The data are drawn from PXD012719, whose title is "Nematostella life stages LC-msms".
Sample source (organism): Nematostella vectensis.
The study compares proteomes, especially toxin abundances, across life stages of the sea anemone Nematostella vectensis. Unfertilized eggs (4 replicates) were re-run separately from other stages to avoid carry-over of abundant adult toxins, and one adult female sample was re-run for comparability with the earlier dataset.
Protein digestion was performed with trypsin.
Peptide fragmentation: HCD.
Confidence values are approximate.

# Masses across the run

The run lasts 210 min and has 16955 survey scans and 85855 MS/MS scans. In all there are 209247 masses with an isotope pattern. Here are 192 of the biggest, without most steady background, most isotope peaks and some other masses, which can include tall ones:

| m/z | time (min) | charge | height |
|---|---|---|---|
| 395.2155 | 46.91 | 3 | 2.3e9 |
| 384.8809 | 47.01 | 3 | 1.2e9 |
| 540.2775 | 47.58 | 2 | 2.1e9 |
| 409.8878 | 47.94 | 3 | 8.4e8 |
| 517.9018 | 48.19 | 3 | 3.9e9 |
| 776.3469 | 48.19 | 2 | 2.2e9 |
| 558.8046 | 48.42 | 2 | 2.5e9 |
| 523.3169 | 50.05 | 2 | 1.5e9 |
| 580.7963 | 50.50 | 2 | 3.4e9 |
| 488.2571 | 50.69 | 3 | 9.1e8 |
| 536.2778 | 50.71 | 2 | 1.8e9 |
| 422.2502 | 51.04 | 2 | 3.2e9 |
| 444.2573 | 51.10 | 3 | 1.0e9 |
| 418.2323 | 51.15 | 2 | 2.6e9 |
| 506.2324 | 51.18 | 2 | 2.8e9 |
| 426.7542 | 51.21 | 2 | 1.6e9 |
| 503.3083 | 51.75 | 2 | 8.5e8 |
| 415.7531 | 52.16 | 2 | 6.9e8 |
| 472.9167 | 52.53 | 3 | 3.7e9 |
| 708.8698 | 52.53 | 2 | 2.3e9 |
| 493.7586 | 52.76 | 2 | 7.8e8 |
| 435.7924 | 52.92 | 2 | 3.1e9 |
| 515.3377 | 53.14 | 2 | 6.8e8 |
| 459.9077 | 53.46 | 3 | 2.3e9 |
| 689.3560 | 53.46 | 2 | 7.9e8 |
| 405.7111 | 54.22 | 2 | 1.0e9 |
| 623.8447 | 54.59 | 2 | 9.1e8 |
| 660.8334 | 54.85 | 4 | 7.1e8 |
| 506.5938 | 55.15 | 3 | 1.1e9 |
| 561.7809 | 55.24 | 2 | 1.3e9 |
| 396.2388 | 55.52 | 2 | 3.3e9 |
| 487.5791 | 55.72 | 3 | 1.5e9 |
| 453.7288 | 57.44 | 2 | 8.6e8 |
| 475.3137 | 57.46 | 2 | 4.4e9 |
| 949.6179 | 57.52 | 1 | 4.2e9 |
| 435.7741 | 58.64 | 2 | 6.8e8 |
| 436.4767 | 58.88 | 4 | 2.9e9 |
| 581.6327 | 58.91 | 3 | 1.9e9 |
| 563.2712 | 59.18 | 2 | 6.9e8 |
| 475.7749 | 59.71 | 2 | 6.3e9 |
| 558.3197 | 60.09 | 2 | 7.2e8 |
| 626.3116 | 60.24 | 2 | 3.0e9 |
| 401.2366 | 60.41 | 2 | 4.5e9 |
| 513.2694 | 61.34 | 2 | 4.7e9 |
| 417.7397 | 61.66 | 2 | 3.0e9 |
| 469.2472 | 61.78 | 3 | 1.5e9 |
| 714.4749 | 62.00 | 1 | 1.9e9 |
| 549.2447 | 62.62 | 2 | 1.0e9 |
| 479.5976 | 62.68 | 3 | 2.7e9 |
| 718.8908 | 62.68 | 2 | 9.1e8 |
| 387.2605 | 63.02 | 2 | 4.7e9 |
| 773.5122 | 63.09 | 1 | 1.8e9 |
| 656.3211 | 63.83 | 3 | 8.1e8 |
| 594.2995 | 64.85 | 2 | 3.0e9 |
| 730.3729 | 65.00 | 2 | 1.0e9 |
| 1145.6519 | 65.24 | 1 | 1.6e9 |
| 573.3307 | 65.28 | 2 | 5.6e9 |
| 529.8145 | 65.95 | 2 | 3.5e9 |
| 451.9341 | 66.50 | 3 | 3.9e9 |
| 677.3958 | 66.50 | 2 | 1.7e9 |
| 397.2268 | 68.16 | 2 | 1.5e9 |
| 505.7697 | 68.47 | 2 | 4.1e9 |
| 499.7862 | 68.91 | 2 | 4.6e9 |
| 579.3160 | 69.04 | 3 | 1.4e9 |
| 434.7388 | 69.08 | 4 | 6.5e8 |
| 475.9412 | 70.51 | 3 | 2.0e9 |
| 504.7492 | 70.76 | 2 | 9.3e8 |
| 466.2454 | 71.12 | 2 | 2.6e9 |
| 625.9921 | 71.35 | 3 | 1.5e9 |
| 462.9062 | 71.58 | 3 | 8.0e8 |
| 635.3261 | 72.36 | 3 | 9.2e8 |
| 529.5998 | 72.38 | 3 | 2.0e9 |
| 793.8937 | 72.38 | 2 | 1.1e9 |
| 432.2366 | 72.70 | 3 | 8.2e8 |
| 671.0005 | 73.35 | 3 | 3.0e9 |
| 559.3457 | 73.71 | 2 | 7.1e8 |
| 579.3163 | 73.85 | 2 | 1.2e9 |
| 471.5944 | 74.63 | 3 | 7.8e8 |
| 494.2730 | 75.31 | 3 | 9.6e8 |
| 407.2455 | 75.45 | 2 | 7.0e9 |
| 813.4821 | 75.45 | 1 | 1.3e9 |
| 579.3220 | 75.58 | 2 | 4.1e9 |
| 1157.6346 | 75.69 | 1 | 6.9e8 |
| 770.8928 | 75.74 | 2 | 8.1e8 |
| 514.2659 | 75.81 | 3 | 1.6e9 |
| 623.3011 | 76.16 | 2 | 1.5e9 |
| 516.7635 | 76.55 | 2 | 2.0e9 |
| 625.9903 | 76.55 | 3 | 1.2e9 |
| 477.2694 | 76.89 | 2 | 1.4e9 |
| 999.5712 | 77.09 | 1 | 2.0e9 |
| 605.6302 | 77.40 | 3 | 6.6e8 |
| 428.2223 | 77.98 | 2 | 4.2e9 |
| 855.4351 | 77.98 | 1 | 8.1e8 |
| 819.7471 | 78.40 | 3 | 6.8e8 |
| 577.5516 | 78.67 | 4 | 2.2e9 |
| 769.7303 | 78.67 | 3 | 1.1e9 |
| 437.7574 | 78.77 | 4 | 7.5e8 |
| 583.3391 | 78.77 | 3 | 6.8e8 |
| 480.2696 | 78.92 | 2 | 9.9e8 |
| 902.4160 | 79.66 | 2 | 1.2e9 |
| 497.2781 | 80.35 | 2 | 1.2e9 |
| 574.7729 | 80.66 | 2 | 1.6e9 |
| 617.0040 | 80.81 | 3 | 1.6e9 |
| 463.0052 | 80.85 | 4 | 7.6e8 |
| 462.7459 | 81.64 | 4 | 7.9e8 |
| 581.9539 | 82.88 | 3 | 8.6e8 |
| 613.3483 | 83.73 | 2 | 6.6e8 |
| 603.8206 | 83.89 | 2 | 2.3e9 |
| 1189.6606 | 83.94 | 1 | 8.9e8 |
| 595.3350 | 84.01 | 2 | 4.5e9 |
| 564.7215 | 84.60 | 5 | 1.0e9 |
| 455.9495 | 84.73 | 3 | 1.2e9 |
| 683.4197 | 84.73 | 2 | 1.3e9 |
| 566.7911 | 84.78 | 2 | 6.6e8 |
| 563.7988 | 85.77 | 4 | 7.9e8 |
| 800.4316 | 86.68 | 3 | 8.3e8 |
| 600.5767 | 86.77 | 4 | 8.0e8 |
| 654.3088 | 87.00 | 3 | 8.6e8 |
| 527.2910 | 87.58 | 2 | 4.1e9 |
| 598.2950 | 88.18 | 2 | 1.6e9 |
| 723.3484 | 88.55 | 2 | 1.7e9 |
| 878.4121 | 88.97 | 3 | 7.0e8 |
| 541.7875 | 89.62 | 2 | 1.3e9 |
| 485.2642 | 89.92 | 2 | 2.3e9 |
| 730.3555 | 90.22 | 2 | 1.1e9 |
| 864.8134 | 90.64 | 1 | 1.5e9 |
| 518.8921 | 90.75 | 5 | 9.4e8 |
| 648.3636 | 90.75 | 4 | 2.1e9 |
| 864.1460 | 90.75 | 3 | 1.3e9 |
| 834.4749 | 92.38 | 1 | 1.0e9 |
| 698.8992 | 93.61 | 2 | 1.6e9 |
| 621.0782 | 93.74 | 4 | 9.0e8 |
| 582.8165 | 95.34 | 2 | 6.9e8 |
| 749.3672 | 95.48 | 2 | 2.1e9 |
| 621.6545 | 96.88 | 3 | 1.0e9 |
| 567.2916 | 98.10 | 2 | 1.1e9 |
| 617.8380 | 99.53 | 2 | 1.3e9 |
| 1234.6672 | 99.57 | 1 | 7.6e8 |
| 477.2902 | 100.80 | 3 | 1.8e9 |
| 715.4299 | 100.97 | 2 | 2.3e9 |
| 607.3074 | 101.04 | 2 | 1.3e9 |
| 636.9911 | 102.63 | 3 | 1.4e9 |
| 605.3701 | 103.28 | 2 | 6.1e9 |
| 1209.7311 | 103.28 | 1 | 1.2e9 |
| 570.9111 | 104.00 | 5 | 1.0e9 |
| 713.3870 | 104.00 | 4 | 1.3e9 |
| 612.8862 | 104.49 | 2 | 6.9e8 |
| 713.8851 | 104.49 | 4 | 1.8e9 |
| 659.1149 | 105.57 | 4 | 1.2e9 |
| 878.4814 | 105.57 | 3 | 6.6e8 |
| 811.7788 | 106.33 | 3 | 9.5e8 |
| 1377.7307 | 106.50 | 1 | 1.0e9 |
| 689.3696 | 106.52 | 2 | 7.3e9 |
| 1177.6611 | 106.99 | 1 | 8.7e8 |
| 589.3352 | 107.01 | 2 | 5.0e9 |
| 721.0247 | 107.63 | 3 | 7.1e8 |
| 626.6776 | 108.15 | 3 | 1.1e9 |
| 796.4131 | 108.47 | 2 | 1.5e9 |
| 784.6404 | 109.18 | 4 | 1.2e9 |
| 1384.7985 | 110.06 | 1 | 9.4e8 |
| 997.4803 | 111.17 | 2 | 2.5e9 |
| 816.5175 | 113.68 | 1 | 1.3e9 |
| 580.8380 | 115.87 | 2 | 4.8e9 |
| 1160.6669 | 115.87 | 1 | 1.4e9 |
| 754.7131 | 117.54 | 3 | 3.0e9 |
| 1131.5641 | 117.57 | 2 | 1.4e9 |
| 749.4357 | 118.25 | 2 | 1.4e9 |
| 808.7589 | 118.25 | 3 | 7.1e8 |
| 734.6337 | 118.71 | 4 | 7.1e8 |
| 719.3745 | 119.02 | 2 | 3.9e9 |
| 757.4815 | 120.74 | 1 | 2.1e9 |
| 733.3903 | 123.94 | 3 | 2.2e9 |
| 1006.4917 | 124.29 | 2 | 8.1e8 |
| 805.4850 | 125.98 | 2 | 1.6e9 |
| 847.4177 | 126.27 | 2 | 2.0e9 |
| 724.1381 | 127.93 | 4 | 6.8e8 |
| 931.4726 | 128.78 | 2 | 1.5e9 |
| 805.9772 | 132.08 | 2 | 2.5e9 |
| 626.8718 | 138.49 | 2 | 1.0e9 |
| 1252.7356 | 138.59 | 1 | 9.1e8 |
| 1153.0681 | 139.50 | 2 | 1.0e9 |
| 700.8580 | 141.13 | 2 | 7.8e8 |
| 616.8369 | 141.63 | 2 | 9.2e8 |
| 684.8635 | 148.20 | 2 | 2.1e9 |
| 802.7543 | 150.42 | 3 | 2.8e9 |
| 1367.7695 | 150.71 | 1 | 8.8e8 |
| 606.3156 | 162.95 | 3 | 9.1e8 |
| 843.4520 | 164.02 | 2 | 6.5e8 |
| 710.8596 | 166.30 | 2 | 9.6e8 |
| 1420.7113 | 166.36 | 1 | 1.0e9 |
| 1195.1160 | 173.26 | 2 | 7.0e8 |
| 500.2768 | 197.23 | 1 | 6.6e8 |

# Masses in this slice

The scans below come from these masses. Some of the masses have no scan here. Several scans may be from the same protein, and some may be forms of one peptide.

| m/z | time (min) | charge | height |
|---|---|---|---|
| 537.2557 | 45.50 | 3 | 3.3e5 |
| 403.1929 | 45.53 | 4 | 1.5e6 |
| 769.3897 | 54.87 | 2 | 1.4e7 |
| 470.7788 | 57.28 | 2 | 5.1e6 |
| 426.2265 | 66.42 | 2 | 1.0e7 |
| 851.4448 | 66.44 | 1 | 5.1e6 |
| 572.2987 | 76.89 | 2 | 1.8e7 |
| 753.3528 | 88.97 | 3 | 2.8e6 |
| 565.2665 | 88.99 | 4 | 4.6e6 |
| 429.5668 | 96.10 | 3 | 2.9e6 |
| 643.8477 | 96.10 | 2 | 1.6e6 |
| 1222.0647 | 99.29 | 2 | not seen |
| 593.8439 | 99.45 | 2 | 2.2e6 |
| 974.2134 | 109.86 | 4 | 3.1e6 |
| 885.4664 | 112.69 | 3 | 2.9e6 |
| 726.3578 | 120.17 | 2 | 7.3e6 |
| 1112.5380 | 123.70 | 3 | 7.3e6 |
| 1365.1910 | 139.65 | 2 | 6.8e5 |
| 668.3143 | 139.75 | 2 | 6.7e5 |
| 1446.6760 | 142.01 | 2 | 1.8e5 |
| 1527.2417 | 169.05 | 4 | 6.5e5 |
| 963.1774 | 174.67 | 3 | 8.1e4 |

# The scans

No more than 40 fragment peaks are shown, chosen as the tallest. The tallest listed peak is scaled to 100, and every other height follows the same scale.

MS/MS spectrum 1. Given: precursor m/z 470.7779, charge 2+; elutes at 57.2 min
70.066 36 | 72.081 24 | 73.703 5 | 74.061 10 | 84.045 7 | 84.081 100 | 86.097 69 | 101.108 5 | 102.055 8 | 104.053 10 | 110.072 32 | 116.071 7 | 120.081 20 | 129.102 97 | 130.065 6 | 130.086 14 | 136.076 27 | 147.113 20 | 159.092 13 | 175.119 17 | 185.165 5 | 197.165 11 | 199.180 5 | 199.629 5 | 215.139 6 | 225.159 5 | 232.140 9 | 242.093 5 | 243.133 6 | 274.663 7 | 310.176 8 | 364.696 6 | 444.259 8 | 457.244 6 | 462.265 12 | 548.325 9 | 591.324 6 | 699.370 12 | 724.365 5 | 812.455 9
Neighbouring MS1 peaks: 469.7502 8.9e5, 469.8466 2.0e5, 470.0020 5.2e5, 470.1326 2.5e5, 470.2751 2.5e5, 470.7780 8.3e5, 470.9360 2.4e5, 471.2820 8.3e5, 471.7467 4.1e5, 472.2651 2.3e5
Leading candidate: KLIEFYK, 99%
Matched peaks:
70.066 36 <?> | 72.081 24 <?> | 73.703 5 <?> | 74.061 10 <?> | 84.045 7 <imm(E-18)> | 84.081 100 <imm(K-17)> | 86.097 69 <imm(L/I)> | 101.108 5 <a1> | 102.055 8 <imm(E)> | 104.053 10 <?> | 110.072 32 <?> | 116.071 7 <?> | 120.081 20 <imm(F)> | 129.102 97 <y1-18> | 130.065 6 <?> | 130.086 14 <y1-17> | 136.076 27 <imm(Y)> | 147.113 20 <y1> | 159.092 13 <?> | 175.119 17 <?> | 185.165 5 <?> | 197.165 11 <?> | 199.180 5 <?> | 199.629 5 <?> | 215.139 6 <?> | 225.159 5 <b2-17> | 232.140 9 <?> | 242.093 5 <?> | 243.133 6 <?> | 274.663 7 <?> | 310.176 8 <y2> | 364.696 6 <?> | 444.259 8 <?> | 457.244 6 <y3> | 462.265 12 <precursor-17^2> | 548.325 9 <?> | 591.324 6 <?> | 699.370 12 <y5> | 724.365 5 <?> | 812.455 9 <y6>

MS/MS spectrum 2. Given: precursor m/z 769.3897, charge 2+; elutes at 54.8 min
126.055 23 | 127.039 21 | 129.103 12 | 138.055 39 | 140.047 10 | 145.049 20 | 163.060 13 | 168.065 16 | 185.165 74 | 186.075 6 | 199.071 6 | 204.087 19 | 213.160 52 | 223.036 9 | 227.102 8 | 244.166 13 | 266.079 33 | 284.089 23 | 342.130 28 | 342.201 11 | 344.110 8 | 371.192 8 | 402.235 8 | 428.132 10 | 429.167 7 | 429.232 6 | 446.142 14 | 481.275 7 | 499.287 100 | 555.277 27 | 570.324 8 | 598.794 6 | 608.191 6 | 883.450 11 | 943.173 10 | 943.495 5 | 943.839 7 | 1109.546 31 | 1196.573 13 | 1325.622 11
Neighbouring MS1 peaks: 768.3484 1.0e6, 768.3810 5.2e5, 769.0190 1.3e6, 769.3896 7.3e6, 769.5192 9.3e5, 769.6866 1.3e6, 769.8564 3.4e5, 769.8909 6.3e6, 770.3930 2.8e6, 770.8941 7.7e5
Leading candidate: LVESPEDPTAPPSAK, 99%
Matched peaks:
126.055 23 <?> | 127.039 21 <?> | 129.103 12 <y1-18> | 138.055 39 <?> | 140.047 10 <?> | 145.049 20 <?> | 163.060 13 <?> | 168.065 16 <?> | 185.165 74 <a2> | 186.075 6 <?> | 199.071 6 <?> | 204.087 19 <?> | 213.160 52 <b2> | 223.036 9 <?> | 227.102 8 <internal PE> | 244.166 13 <?> | 266.079 33 <?> | 284.089 23 <?> | 342.130 28 <internal PED> | 342.201 11 <b3> | 344.110 8 <?> | 371.192 8 <?> | 402.235 8 <y4> | 428.132 10 <?> | 429.167 7 <?> | 429.232 6 <b4> | 446.142 14 <?> | 481.275 7 <y5-18> | 499.287 100 <y5> | 555.277 27 <y11^2> | 570.324 8 <y6> | 598.794 6 <y12^2> | 608.191 6 <?> | 883.450 11 <y9> | 943.173 10 <?> | 943.495 5 <?> | 943.839 7 <?> | 1109.546 31 <y11> | 1196.573 13 <y12> | 1325.622 11 <y13>

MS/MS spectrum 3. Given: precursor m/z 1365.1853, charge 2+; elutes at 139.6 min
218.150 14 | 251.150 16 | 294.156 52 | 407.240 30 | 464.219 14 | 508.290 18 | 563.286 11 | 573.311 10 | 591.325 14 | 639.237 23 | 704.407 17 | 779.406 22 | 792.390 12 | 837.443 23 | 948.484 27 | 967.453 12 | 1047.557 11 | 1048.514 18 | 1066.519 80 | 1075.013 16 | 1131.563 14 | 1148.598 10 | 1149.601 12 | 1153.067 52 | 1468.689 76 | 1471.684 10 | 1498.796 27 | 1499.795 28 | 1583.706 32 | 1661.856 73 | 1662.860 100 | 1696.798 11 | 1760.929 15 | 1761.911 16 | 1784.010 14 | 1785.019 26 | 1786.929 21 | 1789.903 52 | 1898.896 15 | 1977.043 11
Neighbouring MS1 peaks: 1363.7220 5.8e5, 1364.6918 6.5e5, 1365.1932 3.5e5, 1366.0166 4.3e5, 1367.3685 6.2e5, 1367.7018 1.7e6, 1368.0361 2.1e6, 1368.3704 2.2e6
Leading candidate: FFDNDISKVPTMALTVGVQTVMDAK isolated at M+2, 90%
Matched peaks:
218.150 14 <y2> | 251.150 16 <?> | 294.156 52 <?> | 407.240 30 <?> | 464.219 14 <y4> | 508.290 18 <?> | 563.286 11 <y5> | 573.311 10 <?> | 591.325 14 <?> | 639.237 23 <b5> | 704.407 17 <?> | 779.406 22 <?> | 792.390 12 <y7> | 837.443 23 <?> | 948.484 27 <y9> | 967.453 12 <b8> | 1047.557 11 <y10> | 1048.514 18 <b9-18> | 1066.519 80 <b9> | 1075.013 16 <?> | 1131.563 14 <y11-17> | 1148.598 10 <y11> | 1149.601 12 <y11 isotope> | 1153.067 52 <?> | 1468.689 76 <?> | 1471.684 10 <?> | 1498.796 27 <?> | 1499.795 28 <?> | 1583.706 32 <?> | 1661.856 73 <y16> | 1662.860 100 <y16 isotope> | 1696.798 11 <?> | 1760.929 15 <y17> | 1761.911 16 <b16-18> | 1784.010 14 <?> | 1785.019 26 <?> | 1786.929 21 <?> | 1789.903 52 <?> | 1898.896 15 <?> | 1977.043 11 <?>

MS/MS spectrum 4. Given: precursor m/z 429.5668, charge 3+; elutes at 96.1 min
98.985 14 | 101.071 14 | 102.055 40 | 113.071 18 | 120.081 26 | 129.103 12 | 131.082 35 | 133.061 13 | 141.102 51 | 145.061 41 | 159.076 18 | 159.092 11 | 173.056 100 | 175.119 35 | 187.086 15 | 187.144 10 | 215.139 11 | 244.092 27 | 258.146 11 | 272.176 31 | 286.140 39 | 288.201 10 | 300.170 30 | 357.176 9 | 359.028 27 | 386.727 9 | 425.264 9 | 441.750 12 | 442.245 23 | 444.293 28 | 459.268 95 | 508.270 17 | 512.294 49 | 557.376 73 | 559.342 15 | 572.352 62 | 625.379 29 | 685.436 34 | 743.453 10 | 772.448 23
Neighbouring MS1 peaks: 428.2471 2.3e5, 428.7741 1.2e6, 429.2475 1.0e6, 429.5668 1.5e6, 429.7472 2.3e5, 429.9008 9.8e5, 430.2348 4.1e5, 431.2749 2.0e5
Leading candidate: GTLDQFISHLR, 99%
Matched peaks:
98.985 14 <?> | 101.071 14 <imm(Q)> | 102.055 40 <?> | 113.071 18 <?> | 120.081 26 <imm(F)> | 129.103 12 <?> | 131.082 35 <a2> | 133.061 13 <?> | 141.102 51 <?> | 145.061 41 <?> | 159.076 18 <b2> | 159.092 11 <?> | 173.056 100 <?> | 175.119 35 <y1> | 187.086 15 <?> | 187.144 10 <?> | 215.139 11 <?> | 244.092 27 <?> | 258.146 11 <?> | 272.176 31 <?> | 286.140 39 <?> | 288.201 10 <y2> | 300.170 30 <?> | 357.176 9 <internal LDQ> | 359.028 27 <?> | 386.727 9 <y6^2> | 425.264 9 <y3> | 441.750 12 <y7-18^2> | 442.245 23 <y7-17^2> | 444.293 28 <?> | 459.268 95 <?> | 508.270 17 <y8^2> | 512.294 49 <y4> | 557.376 73 <?> | 559.342 15 <?> | 572.352 62 <?> | 625.379 29 <y5> | 685.436 34 <?> | 743.453 10 <?> | 772.448 23 <y6>

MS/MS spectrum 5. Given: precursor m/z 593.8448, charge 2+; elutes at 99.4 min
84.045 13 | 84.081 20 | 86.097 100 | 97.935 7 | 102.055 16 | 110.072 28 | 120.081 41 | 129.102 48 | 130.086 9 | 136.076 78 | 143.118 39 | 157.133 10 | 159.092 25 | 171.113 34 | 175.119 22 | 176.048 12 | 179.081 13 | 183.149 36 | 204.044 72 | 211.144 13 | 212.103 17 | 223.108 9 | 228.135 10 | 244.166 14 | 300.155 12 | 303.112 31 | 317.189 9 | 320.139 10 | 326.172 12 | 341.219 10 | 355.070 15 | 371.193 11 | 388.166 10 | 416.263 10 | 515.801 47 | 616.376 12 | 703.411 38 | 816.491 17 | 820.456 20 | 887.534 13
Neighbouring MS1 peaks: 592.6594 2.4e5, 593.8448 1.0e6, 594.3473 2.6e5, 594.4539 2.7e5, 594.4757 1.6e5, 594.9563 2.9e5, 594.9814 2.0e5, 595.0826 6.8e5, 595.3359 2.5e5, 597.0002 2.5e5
Leading candidate: GLEALSSIIQR, 99%
Matched peaks:
84.045 13 <imm(E-18)> | 84.081 20 <?> | 86.097 100 <imm(L/I)> | 97.935 7 <?> | 102.055 16 <imm(E)> | 110.072 28 <?> | 120.081 41 <?> | 129.102 48 <?> | 130.086 9 <?> | 136.076 78 <?> | 143.118 39 <a2> | 157.133 10 <?> | 159.092 25 <?> | 171.113 34 <b2> | 175.119 22 <y1> | 176.048 12 <?> | 179.081 13 <?> | 183.149 36 <?> | 204.044 72 <?> | 211.144 13 <?> | 212.103 17 <?> | 223.108 9 <?> | 228.135 10 <?> | 244.166 14 <?> | 300.155 12 <b3> | 303.112 31 <?> | 317.189 9 <?> | 320.139 10 <?> | 326.172 12 <?> | 341.219 10 <?> | 355.070 15 <?> | 371.193 11 <b4> | 388.166 10 <?> | 416.263 10 <y3> | 515.801 47 <?> | 616.376 12 <y5> | 703.411 38 <y6> | 816.491 17 <y7> | 820.456 20 <?> | 887.534 13 <y8>

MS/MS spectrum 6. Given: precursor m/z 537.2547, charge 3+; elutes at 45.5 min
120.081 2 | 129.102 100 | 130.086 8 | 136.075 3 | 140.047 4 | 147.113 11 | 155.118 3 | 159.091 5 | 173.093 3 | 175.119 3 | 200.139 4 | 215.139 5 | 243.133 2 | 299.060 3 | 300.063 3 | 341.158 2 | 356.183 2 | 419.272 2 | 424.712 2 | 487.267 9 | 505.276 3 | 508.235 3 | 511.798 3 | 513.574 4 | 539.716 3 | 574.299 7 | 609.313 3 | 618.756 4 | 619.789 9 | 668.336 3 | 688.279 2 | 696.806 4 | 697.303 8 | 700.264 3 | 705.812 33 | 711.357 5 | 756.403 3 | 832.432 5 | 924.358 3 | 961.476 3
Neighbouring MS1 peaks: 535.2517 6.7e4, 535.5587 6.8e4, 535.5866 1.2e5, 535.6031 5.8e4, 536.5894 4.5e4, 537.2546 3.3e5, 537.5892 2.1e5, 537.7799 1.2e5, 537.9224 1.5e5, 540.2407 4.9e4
Leading candidate: AKGDFNEHHSPGWK, 99%
Matched peaks:
120.081 2 <b3-18^2> | 129.102 100 <y1-18> | 130.086 8 <y1-17> | 136.075 3 <?> | 140.047 4 <?> | 147.113 11 <y1> | 155.118 3 <?> | 159.091 5 <imm(W)> | 173.093 3 <?> | 175.119 3 <?> | 200.139 4 <b2> | 215.139 5 <?> | 243.133 2 <?> | 299.060 3 <?> | 300.063 3 <?> | 341.158 2 <internal PGW> | 356.183 2 <y6^2> | 419.272 2 <?> | 424.712 2 <y7^2> | 487.267 9 <y4> | 505.276 3 <?> | 508.235 3 <?> | 511.798 3 <?> | 513.574 4 <y13^3> | 539.716 3 <?> | 574.299 7 <y5> | 609.313 3 <?> | 618.756 4 <?> | 619.789 9 <y10^2> | 668.336 3 <?> | 688.279 2 <?> | 696.806 4 <y12-18^2> | 697.303 8 <y12-17^2> | 700.264 3 <?> | 705.812 33 <y12^2> | 711.357 5 <y6> | 756.403 3 <?> | 832.432 5 <?> | 924.358 3 <?> | 961.476 3 <?>

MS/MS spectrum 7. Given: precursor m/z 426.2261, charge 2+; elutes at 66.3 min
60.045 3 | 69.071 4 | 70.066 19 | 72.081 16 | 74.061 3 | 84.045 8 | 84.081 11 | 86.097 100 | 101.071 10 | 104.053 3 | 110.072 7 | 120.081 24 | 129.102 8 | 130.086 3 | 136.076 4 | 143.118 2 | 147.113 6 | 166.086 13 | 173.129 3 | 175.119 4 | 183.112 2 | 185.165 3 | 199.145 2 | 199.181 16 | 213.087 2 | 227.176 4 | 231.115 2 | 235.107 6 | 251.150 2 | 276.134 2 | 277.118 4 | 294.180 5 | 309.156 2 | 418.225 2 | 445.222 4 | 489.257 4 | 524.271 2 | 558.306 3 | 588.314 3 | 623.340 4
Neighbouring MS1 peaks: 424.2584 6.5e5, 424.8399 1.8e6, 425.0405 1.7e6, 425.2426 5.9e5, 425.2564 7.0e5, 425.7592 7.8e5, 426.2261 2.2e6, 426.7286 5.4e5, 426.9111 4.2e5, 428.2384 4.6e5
Leading candidate: KGQMIQF, 95%
Matched peaks:
60.045 3 <?> | 69.071 4 <?> | 70.066 19 <?> | 72.081 16 <?> | 74.061 3 <?> | 84.045 8 <imm(Q-17)> | 84.081 11 <imm(K-17)> | 86.097 100 <imm(L/I)> | 101.071 10 <imm(Q)> | 104.053 3 <imm(M)> | 110.072 7 <?> | 120.081 24 <imm(F)> | 129.102 8 <?> | 130.086 3 <?> | 136.076 4 <?> | 143.118 2 <?> | 147.113 6 <?> | 166.086 13 <y1> | 173.129 3 <?> | 175.119 4 <?> | 183.112 2 <?> | 185.165 3 <?> | 199.145 2 <?> | 199.181 16 <?> | 213.087 2 <?> | 227.176 4 <?> | 231.115 2 <?> | 235.107 6 <?> | 251.150 2 <?> | 276.134 2 <y2-18> | 277.118 4 <y2-17> | 294.180 5 <?> | 309.156 2 <?> | 418.225 2 <?> | 445.222 4 <b4> | 489.257 4 <?> | 524.271 2 <?> | 558.306 3 <b5> | 588.314 3 <?> | 623.340 4 <?>

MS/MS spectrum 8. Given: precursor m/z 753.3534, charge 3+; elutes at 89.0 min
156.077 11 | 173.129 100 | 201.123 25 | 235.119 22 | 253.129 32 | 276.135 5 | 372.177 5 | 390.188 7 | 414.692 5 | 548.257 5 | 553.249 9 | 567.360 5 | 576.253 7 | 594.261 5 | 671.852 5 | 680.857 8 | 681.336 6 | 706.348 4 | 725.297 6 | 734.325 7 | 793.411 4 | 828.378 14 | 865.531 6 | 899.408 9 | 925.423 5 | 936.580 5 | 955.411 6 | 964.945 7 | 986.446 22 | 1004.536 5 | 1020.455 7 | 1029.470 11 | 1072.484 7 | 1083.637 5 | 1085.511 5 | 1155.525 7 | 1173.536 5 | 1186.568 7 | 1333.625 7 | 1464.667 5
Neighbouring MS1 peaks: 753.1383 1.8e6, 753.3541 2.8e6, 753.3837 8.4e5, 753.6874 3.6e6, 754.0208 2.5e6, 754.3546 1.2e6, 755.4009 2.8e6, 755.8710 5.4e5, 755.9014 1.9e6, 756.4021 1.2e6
Leading candidate: SIEGGVNHMFTVSAFQYHPH, 99%
Matched peaks:
156.077 11 <y1> | 173.129 100 <a2> | 201.123 25 <b2> | 235.119 22 <y2-18> | 253.129 32 <y2> | 276.135 5 <internal FQ> | 372.177 5 <y3-18> | 390.188 7 <y3> | 414.692 5 <y6^2> | 548.257 5 <?> | 553.249 9 <y4> | 567.360 5 <?> | 576.253 7 <internal FQYH> | 594.261 5 <?> | 671.852 5 <?> | 680.857 8 <?> | 681.336 6 <?> | 706.348 4 <?> | 725.297 6 <?> | 734.325 7 <?> | 793.411 4 <?> | 828.378 14 <y6> | 865.531 6 <?> | 899.408 9 <y7> | 925.423 5 <b9> | 936.580 5 <?> | 955.411 6 <?> | 964.945 7 <y17^2> | 986.446 22 <y8> | 1004.536 5 <?> | 1020.455 7 <y18-18^2> | 1029.470 11 <y18^2> | 1072.484 7 <b10> | 1083.637 5 <?> | 1085.511 5 <y9> | 1155.525 7 <b11-18> | 1173.536 5 <b11> | 1186.568 7 <y10> | 1333.625 7 <y11> | 1464.667 5 <y12>

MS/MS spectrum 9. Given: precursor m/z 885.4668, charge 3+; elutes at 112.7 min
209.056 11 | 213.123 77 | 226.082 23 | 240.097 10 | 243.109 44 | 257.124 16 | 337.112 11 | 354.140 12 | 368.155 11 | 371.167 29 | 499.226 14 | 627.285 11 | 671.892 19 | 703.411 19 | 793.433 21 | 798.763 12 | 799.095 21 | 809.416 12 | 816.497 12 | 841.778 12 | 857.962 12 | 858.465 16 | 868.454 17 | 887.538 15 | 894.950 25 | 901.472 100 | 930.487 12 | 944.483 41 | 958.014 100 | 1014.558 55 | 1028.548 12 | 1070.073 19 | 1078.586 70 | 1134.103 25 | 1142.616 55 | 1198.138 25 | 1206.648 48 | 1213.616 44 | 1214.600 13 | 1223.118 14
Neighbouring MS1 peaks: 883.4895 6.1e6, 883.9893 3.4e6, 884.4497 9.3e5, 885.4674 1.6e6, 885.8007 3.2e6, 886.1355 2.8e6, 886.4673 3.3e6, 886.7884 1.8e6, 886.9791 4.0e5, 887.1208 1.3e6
Compared with scan 5, the neutral mass is about 1467.70 Da heavier. Shared peaks include scan 5's y6, y7 and y8.
Leading candidate: NQQQQIISEQDRGLEALSSIIQR, 99%
Matched peaks:
209.056 11 <?> | 213.123 77 <?> | 226.082 23 <b2-17> | 240.097 10 <?> | 243.109 44 <b2> | 257.124 16 <internal QQ> | 337.112 11 <?> | 354.140 12 <b3-17> | 368.155 11 <?> | 371.167 29 <b3> | 499.226 14 <b4> | 627.285 11 <b5> | 671.892 19 <y12^2> | 703.411 19 <y6> | 793.433 21 <y14^2> | 798.763 12 <?> | 799.095 21 <?> | 809.416 12 <?> | 816.497 12 <y7> | 841.778 12 <?> | 857.962 12 <y15^2> | 858.465 16 <y15^2 isotope> | 868.454 17 <?> | 887.538 15 <y8> | 894.950 25 <?> | 901.472 100 <y16^2> | 930.487 12 <?> | 944.483 41 <?> | 958.014 100 <y17^2> | 1014.558 55 <y18^2> | 1028.548 12 <?> | 1070.073 19 <y19-17^2> | 1078.586 70 <y19^2> | 1134.103 25 <y20-17^2> | 1142.616 55 <y20^2> | 1198.138 25 <y21-17^2> | 1206.648 48 <y21^2> | 1213.616 44 <?> | 1214.600 13 <?> | 1223.118 14 <?>

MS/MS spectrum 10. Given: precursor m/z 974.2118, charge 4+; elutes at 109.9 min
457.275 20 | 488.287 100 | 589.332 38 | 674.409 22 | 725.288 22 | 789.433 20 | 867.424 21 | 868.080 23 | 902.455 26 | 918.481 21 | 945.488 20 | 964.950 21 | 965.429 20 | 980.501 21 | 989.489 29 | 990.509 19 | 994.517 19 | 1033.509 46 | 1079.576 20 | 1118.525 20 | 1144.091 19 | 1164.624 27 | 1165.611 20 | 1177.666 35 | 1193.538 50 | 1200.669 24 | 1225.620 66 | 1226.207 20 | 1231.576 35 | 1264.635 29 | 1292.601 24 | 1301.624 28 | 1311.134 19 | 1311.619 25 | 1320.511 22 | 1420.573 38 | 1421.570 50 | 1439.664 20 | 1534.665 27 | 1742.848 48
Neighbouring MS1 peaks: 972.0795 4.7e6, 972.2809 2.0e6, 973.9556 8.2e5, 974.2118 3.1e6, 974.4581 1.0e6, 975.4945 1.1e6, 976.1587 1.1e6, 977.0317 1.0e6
Leading candidate: SIEGGVNHMFTVSAFQYHPHTIFVC(+57.02)DEDATLELK isolated at M+1, 45%; else SIEGGVN(+0.98)HMFTVSAFQYHPHTIFVC(+57.02)DEDATLELK, 30%; else SIEGGVNHMFTVSAFQ(+0.98)YHPHTIFVC(+57.02)DEDATLELK, 15%
Either deamidation, or the instrument picked a heavier isotope.
Matched peaks (first sequence):
457.275 20 <?> | 488.287 100 <?> | 589.332 38 <?> | 674.409 22 <y6> | 725.288 22 <?> | 789.433 20 <y7> | 867.424 21 <?> | 868.080 23 <?> | 902.455 26 <?> | 918.481 21 <y8> | 945.488 20 <?> | 964.950 21 <?> | 965.429 20 <?> | 980.501 21 <?> | 989.489 29 <?> | 990.509 19 <?> | 994.517 19 <?> | 1033.509 46 <y9> | 1079.576 20 <?> | 1118.525 20 <?> | 1144.091 19 <?> | 1164.624 27 <?> | 1165.611 20 <?> | 1177.666 35 <?> | 1193.538 50 <y10> | 1200.669 24 <?> | 1225.620 66 <?> | 1226.207 20 <?> | 1231.576 35 <y32^3> | 1264.635 29 <?> | 1292.601 24 <y11> | 1301.624 28 <?> | 1311.134 19 <y22^2> | 1311.619 25 <?> | 1320.511 22 <?> | 1420.573 38 <?> | 1421.570 50 <?> | 1439.664 20 <y12> | 1534.665 27 <?> | 1742.848 48 <?>

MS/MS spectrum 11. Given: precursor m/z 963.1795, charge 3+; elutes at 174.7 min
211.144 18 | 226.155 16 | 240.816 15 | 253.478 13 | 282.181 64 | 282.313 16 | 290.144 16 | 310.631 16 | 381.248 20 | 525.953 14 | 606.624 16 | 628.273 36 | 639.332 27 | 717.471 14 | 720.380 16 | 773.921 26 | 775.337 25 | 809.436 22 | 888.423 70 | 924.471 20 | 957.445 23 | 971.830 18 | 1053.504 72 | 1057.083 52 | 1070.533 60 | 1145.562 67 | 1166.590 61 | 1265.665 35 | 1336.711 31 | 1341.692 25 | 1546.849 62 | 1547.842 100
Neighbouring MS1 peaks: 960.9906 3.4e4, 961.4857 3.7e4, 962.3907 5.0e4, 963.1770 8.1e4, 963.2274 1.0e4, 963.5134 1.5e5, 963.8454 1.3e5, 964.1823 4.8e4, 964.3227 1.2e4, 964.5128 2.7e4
Leading candidate: DFHEVFLSLGPVPLAVLEDAVSEYIK, 90%
Matched peaks:
211.144 18 <internal PL> | 226.155 16 <?> | 240.816 15 <?> | 253.478 13 <?> | 282.181 64 <internal PLA> | 282.313 16 <?> | 290.144 16 <?> | 310.631 16 <?> | 381.248 20 <internal VPLA> | 525.953 14 <?> | 606.624 16 <?> | 628.273 36 <b5> | 639.332 27 <y5> | 717.471 14 <?> | 720.380 16 <y6-18> | 773.921 26 <y14^2> | 775.337 25 <b6> | 809.436 22 <y7> | 888.423 70 <b7> | 924.471 20 <y8> | 957.445 23 <b8-18> | 971.830 18 <?> | 1053.504 72 <y9> | 1057.083 52 <y20^2> | 1070.533 60 <b9-18> | 1145.562 67 <b10> | 1166.590 61 <y10> | 1265.665 35 <y11> | 1336.711 31 <y12> | 1341.692 25 <b12> | 1546.849 62 <y14> | 1547.842 100 <y14 isotope>

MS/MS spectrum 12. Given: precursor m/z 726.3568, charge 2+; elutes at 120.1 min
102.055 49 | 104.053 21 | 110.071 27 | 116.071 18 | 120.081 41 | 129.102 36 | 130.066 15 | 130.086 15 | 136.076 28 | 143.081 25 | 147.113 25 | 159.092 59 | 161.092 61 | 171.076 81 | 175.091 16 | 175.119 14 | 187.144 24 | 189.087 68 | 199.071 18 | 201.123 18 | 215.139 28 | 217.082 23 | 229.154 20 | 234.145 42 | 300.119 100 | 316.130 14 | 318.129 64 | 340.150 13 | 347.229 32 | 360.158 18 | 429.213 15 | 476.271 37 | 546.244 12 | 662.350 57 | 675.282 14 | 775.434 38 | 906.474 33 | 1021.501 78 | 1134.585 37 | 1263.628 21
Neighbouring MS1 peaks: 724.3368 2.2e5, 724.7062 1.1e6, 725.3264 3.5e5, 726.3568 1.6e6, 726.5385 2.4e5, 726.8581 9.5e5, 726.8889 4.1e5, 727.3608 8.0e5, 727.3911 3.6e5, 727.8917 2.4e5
Leading candidate: TSEIDMLWELSK, 99%
Matched peaks:
102.055 49 <imm(E)> | 104.053 21 <imm(M)> | 110.071 27 <?> | 116.071 18 <?> | 120.081 41 <?> | 129.102 36 <y1-18> | 130.066 15 <?> | 130.086 15 <y1-17> | 136.076 28 <?> | 143.081 25 <?> | 147.113 25 <y1> | 159.092 59 <imm(W)> | 161.092 61 <a2> | 171.076 81 <b2-18> | 175.091 16 <?> | 175.119 14 <?> | 187.144 24 <?> | 189.087 68 <b2> | 199.071 18 <internal SE-18> | 201.123 18 <internal LS> | 215.139 28 <?> | 217.082 23 <internal SE> | 229.154 20 <?> | 234.145 42 <y2> | 300.119 100 <b3-18> | 316.130 14 <internal WE> | 318.129 64 <b3> | 340.150 13 <?> | 347.229 32 <y3> | 360.158 18 <internal IDM> | 429.213 15 <internal LWE> | 476.271 37 <y4> | 546.244 12 <b5> | 662.350 57 <y5> | 675.282 14 <?> | 775.434 38 <y6> | 906.474 33 <y7> | 1021.501 78 <y8> | 1134.585 37 <y9> | 1263.628 21 <y10>

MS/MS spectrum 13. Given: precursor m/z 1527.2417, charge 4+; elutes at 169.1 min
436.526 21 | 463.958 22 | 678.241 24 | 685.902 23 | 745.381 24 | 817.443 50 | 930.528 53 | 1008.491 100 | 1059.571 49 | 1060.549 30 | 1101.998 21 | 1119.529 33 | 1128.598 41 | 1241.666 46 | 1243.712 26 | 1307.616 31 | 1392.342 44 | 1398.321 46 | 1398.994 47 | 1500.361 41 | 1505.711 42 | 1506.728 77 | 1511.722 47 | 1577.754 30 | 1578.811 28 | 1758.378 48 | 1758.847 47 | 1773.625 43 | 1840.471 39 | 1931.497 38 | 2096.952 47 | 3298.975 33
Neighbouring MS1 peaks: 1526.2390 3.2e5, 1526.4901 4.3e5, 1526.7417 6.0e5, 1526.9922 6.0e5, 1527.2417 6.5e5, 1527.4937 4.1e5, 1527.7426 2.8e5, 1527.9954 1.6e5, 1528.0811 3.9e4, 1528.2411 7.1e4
Leading candidate: unidentified

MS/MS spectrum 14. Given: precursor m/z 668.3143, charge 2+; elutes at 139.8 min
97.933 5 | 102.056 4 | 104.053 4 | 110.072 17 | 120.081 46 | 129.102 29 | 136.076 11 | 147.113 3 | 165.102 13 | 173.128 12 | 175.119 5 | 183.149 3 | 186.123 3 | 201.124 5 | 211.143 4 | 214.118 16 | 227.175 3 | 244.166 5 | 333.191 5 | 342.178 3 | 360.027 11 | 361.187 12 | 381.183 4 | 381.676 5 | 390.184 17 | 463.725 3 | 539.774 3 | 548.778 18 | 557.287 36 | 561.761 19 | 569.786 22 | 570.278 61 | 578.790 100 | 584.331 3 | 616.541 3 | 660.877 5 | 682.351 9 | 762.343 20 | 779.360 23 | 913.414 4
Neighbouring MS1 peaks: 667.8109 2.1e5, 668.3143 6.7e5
Leading candidate: no peptide assigned

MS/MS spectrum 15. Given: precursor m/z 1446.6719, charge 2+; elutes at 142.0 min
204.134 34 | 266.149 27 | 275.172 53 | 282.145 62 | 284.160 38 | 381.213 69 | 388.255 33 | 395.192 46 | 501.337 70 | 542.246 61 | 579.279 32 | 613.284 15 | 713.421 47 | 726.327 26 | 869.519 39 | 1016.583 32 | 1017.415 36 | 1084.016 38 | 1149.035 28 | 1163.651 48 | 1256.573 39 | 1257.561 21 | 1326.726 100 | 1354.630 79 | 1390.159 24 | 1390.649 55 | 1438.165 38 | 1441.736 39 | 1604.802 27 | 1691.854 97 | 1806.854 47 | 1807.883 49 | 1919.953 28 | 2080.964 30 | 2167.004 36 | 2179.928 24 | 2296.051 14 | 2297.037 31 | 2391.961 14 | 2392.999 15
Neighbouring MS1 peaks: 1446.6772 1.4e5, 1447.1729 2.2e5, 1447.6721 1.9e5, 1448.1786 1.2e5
Leading candidate: (+42.01)-AAPVSEESC(+57.02)LDSYDYFFRPDLLAGK, 99%
Matched peaks:
204.134 34 <y2> | 266.149 27 <internal PVS-18> | 275.172 53 <y3> | 282.145 62 <b3> | 284.160 38 <internal PVS> | 381.213 69 <b4> | 388.255 33 <y4> | 395.192 46 <?> | 501.337 70 <y5> | 542.246 61 <internal PVSEE> | 579.279 32 <b6-18> | 613.284 15 <?> | 713.421 47 <y7> | 726.327 26 <b7> | 869.519 39 <y8> | 1016.583 32 <y9> | 1017.415 36 <?> | 1084.016 38 <y18^2> | 1149.035 28 <?> | 1163.651 48 <y10> | 1256.573 39 <y21^2> | 1257.561 21 <?> | 1326.726 100 <y11> | 1354.630 79 <y23^2> | 1390.159 24 <y24^2> | 1390.649 55 <y24^2 isotope> | 1438.165 38 <precursor-17^2> | 1441.736 39 <y12> | 1604.802 27 <y13> | 1691.854 97 <y14> | 1806.854 47 <y15> | 1807.883 49 <?> | 1919.953 28 <y16> | 2080.964 30 <?> | 2167.004 36 <y18> | 2179.928 24 <b18> | 2296.051 14 <y19> | 2297.037 31 <y19 isotope> | 2391.961 14 <b20> | 2392.999 15 <?>

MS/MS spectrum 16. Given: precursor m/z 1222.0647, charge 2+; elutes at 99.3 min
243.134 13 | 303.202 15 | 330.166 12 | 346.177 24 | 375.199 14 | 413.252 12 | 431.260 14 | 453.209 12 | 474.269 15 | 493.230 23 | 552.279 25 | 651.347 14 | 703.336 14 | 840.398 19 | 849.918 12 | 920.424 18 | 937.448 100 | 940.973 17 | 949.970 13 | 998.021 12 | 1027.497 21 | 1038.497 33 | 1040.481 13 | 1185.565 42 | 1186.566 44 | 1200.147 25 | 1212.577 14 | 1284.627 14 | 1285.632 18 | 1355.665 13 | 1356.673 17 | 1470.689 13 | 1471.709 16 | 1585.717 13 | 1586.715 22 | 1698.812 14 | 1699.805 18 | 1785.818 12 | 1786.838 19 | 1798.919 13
Leading candidate: YSLEYSLDDATFTPHNDVNNK, 40%; else anything else, 60%
Matched peaks:
243.134 13 <internal LE> | 303.202 15 <?> | 330.166 12 <internal SLE> | 346.177 24 <b3-18> | 375.199 14 <y3> | 413.252 12 <?> | 431.260 14 <?> | 453.209 12 <?> | 474.269 15 <y4> | 493.230 23 <b4> | 552.279 25 <?> | 651.347 14 <?> | 703.336 14 <y6> | 840.398 19 <y7> | 849.918 12 <?> | 920.424 18 <y8-17> | 937.448 100 <y8> | 940.973 17 <?> | 949.970 13 <?> | 998.021 12 <?> | 1027.497 21 <?> | 1038.497 33 <y9> | 1040.481 13 <?> | 1185.565 42 <y10> | 1186.566 44 <y10 isotope> | 1200.147 25 <?> | 1212.577 14 <?> | 1284.627 14 <?> | 1285.632 18 <?> | 1355.665 13 <?> | 1356.673 17 <?> | 1470.689 13 <?> | 1471.709 16 <?> | 1585.717 13 <b14-18> | 1586.715 22 <b14-18 isotope> | 1698.812 14 <?> | 1699.805 18 <?> | 1785.818 12 <?> | 1786.838 19 <?> | 1798.919 13 <?>

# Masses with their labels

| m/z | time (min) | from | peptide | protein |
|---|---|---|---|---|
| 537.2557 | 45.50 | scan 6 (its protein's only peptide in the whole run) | AKGDFNEHHSPGWK | Anticodon-binding domain-containing protein (A7SPW1) (rests on one peptide) |
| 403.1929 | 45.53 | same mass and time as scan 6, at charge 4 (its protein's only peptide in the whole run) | AKGDFNEHHSPGWK | Anticodon-binding domain-containing protein (A7SPW1) (rests on one peptide) |
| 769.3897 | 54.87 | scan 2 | LVESPEDPTAPPSAK | Glucosamine-6-phosphate isomerase (A7RND1) |
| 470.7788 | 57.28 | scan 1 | KLIEFYK | Glucosamine-6-phosphate isomerase (A7RND1) |
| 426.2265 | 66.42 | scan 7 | KGQMIQF | 60S ribosomal protein L44 (A7SD22) |
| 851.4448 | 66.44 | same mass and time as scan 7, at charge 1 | KGQMIQF | 60S ribosomal protein L44 (A7SD22) |
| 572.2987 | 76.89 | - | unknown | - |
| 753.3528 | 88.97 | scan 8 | SIEGGVNHMFTVSAFQYHPH | Glucosamine-6-phosphate isomerase (A7RND1) |
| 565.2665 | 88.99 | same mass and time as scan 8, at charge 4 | SIEGGVNHMFTVSAFQYHPH | Glucosamine-6-phosphate isomerase (A7RND1) |
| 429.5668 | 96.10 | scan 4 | GTLDQFISHLR | DUF885 domain-containing protein (A7RWF4) |
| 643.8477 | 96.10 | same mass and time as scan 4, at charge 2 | GTLDQFISHLR | DUF885 domain-containing protein (A7RWF4) |
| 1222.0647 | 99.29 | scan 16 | YSLEYSLDDATFTPHNDVNNK (only a guess) | - |
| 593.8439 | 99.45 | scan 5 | GLEALSSIIQR | t-SNARE coiled-coil homology domain-containing protein (A7SHI7) |
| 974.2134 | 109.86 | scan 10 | SIEGGVNHMFTVSAFQYHPHTIFVC(+57.02)DEDATLELK isolated at M+1 (uncertain) | Glucosamine-6-phosphate isomerase (A7RND1) |
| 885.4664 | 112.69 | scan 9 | NQQQQIISEQDRGLEALSSIIQR | t-SNARE coiled-coil homology domain-containing protein (A7SHI7) |
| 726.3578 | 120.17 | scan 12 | TSEIDMLWELSK | NADH dehydrogenase [ubiquinone] flavoprotein 1, mitochondrial (A7RST7) |
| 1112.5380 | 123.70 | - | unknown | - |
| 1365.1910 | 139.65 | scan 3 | FFDNDISKVPTMALTVGVQTVMDAK isolated at M+2 | Glucosamine-6-phosphate isomerase (A7RND1) |
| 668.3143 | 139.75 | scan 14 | unknown | - |
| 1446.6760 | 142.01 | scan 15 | (+42.01)-AAPVSEESC(+57.02)LDSYDYFFRPDLLAGK | Peroxisomal 2,4-dienoyl-CoA reductase [(3E)-enoyl-CoA-producing] (A7SXR1) |
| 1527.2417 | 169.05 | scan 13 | unknown | - |
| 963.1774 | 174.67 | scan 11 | DFHEVFLSLGPVPLAVLEDAVSEYIK | DUF885 domain-containing protein (A7RWF4) |

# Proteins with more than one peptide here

- Scans 1, 2, 3, 8 and 10: 5 peptides of Glucosamine-6-phosphate isomerase (NEMVEDRAFT_v1g180131, A7RND1). These scans cover residues 51-57, 173-197, 215-248 and 265-279 of its 290 residues.
- Scans 4 and 11: 2 peptides of DUF885 domain-containing protein (NEMVEDRAFT_v1g203154, A7RWF4). These scans cover residues 280-290 and 515-540 of its 659 residues.
- Scans 5 and 9: 2 peptides of t-SNARE coiled-coil homology domain-containing protein (NEMVEDRAFT_v1g245317, A7SHI7). These scans cover residues 201-223 of its 294 residues.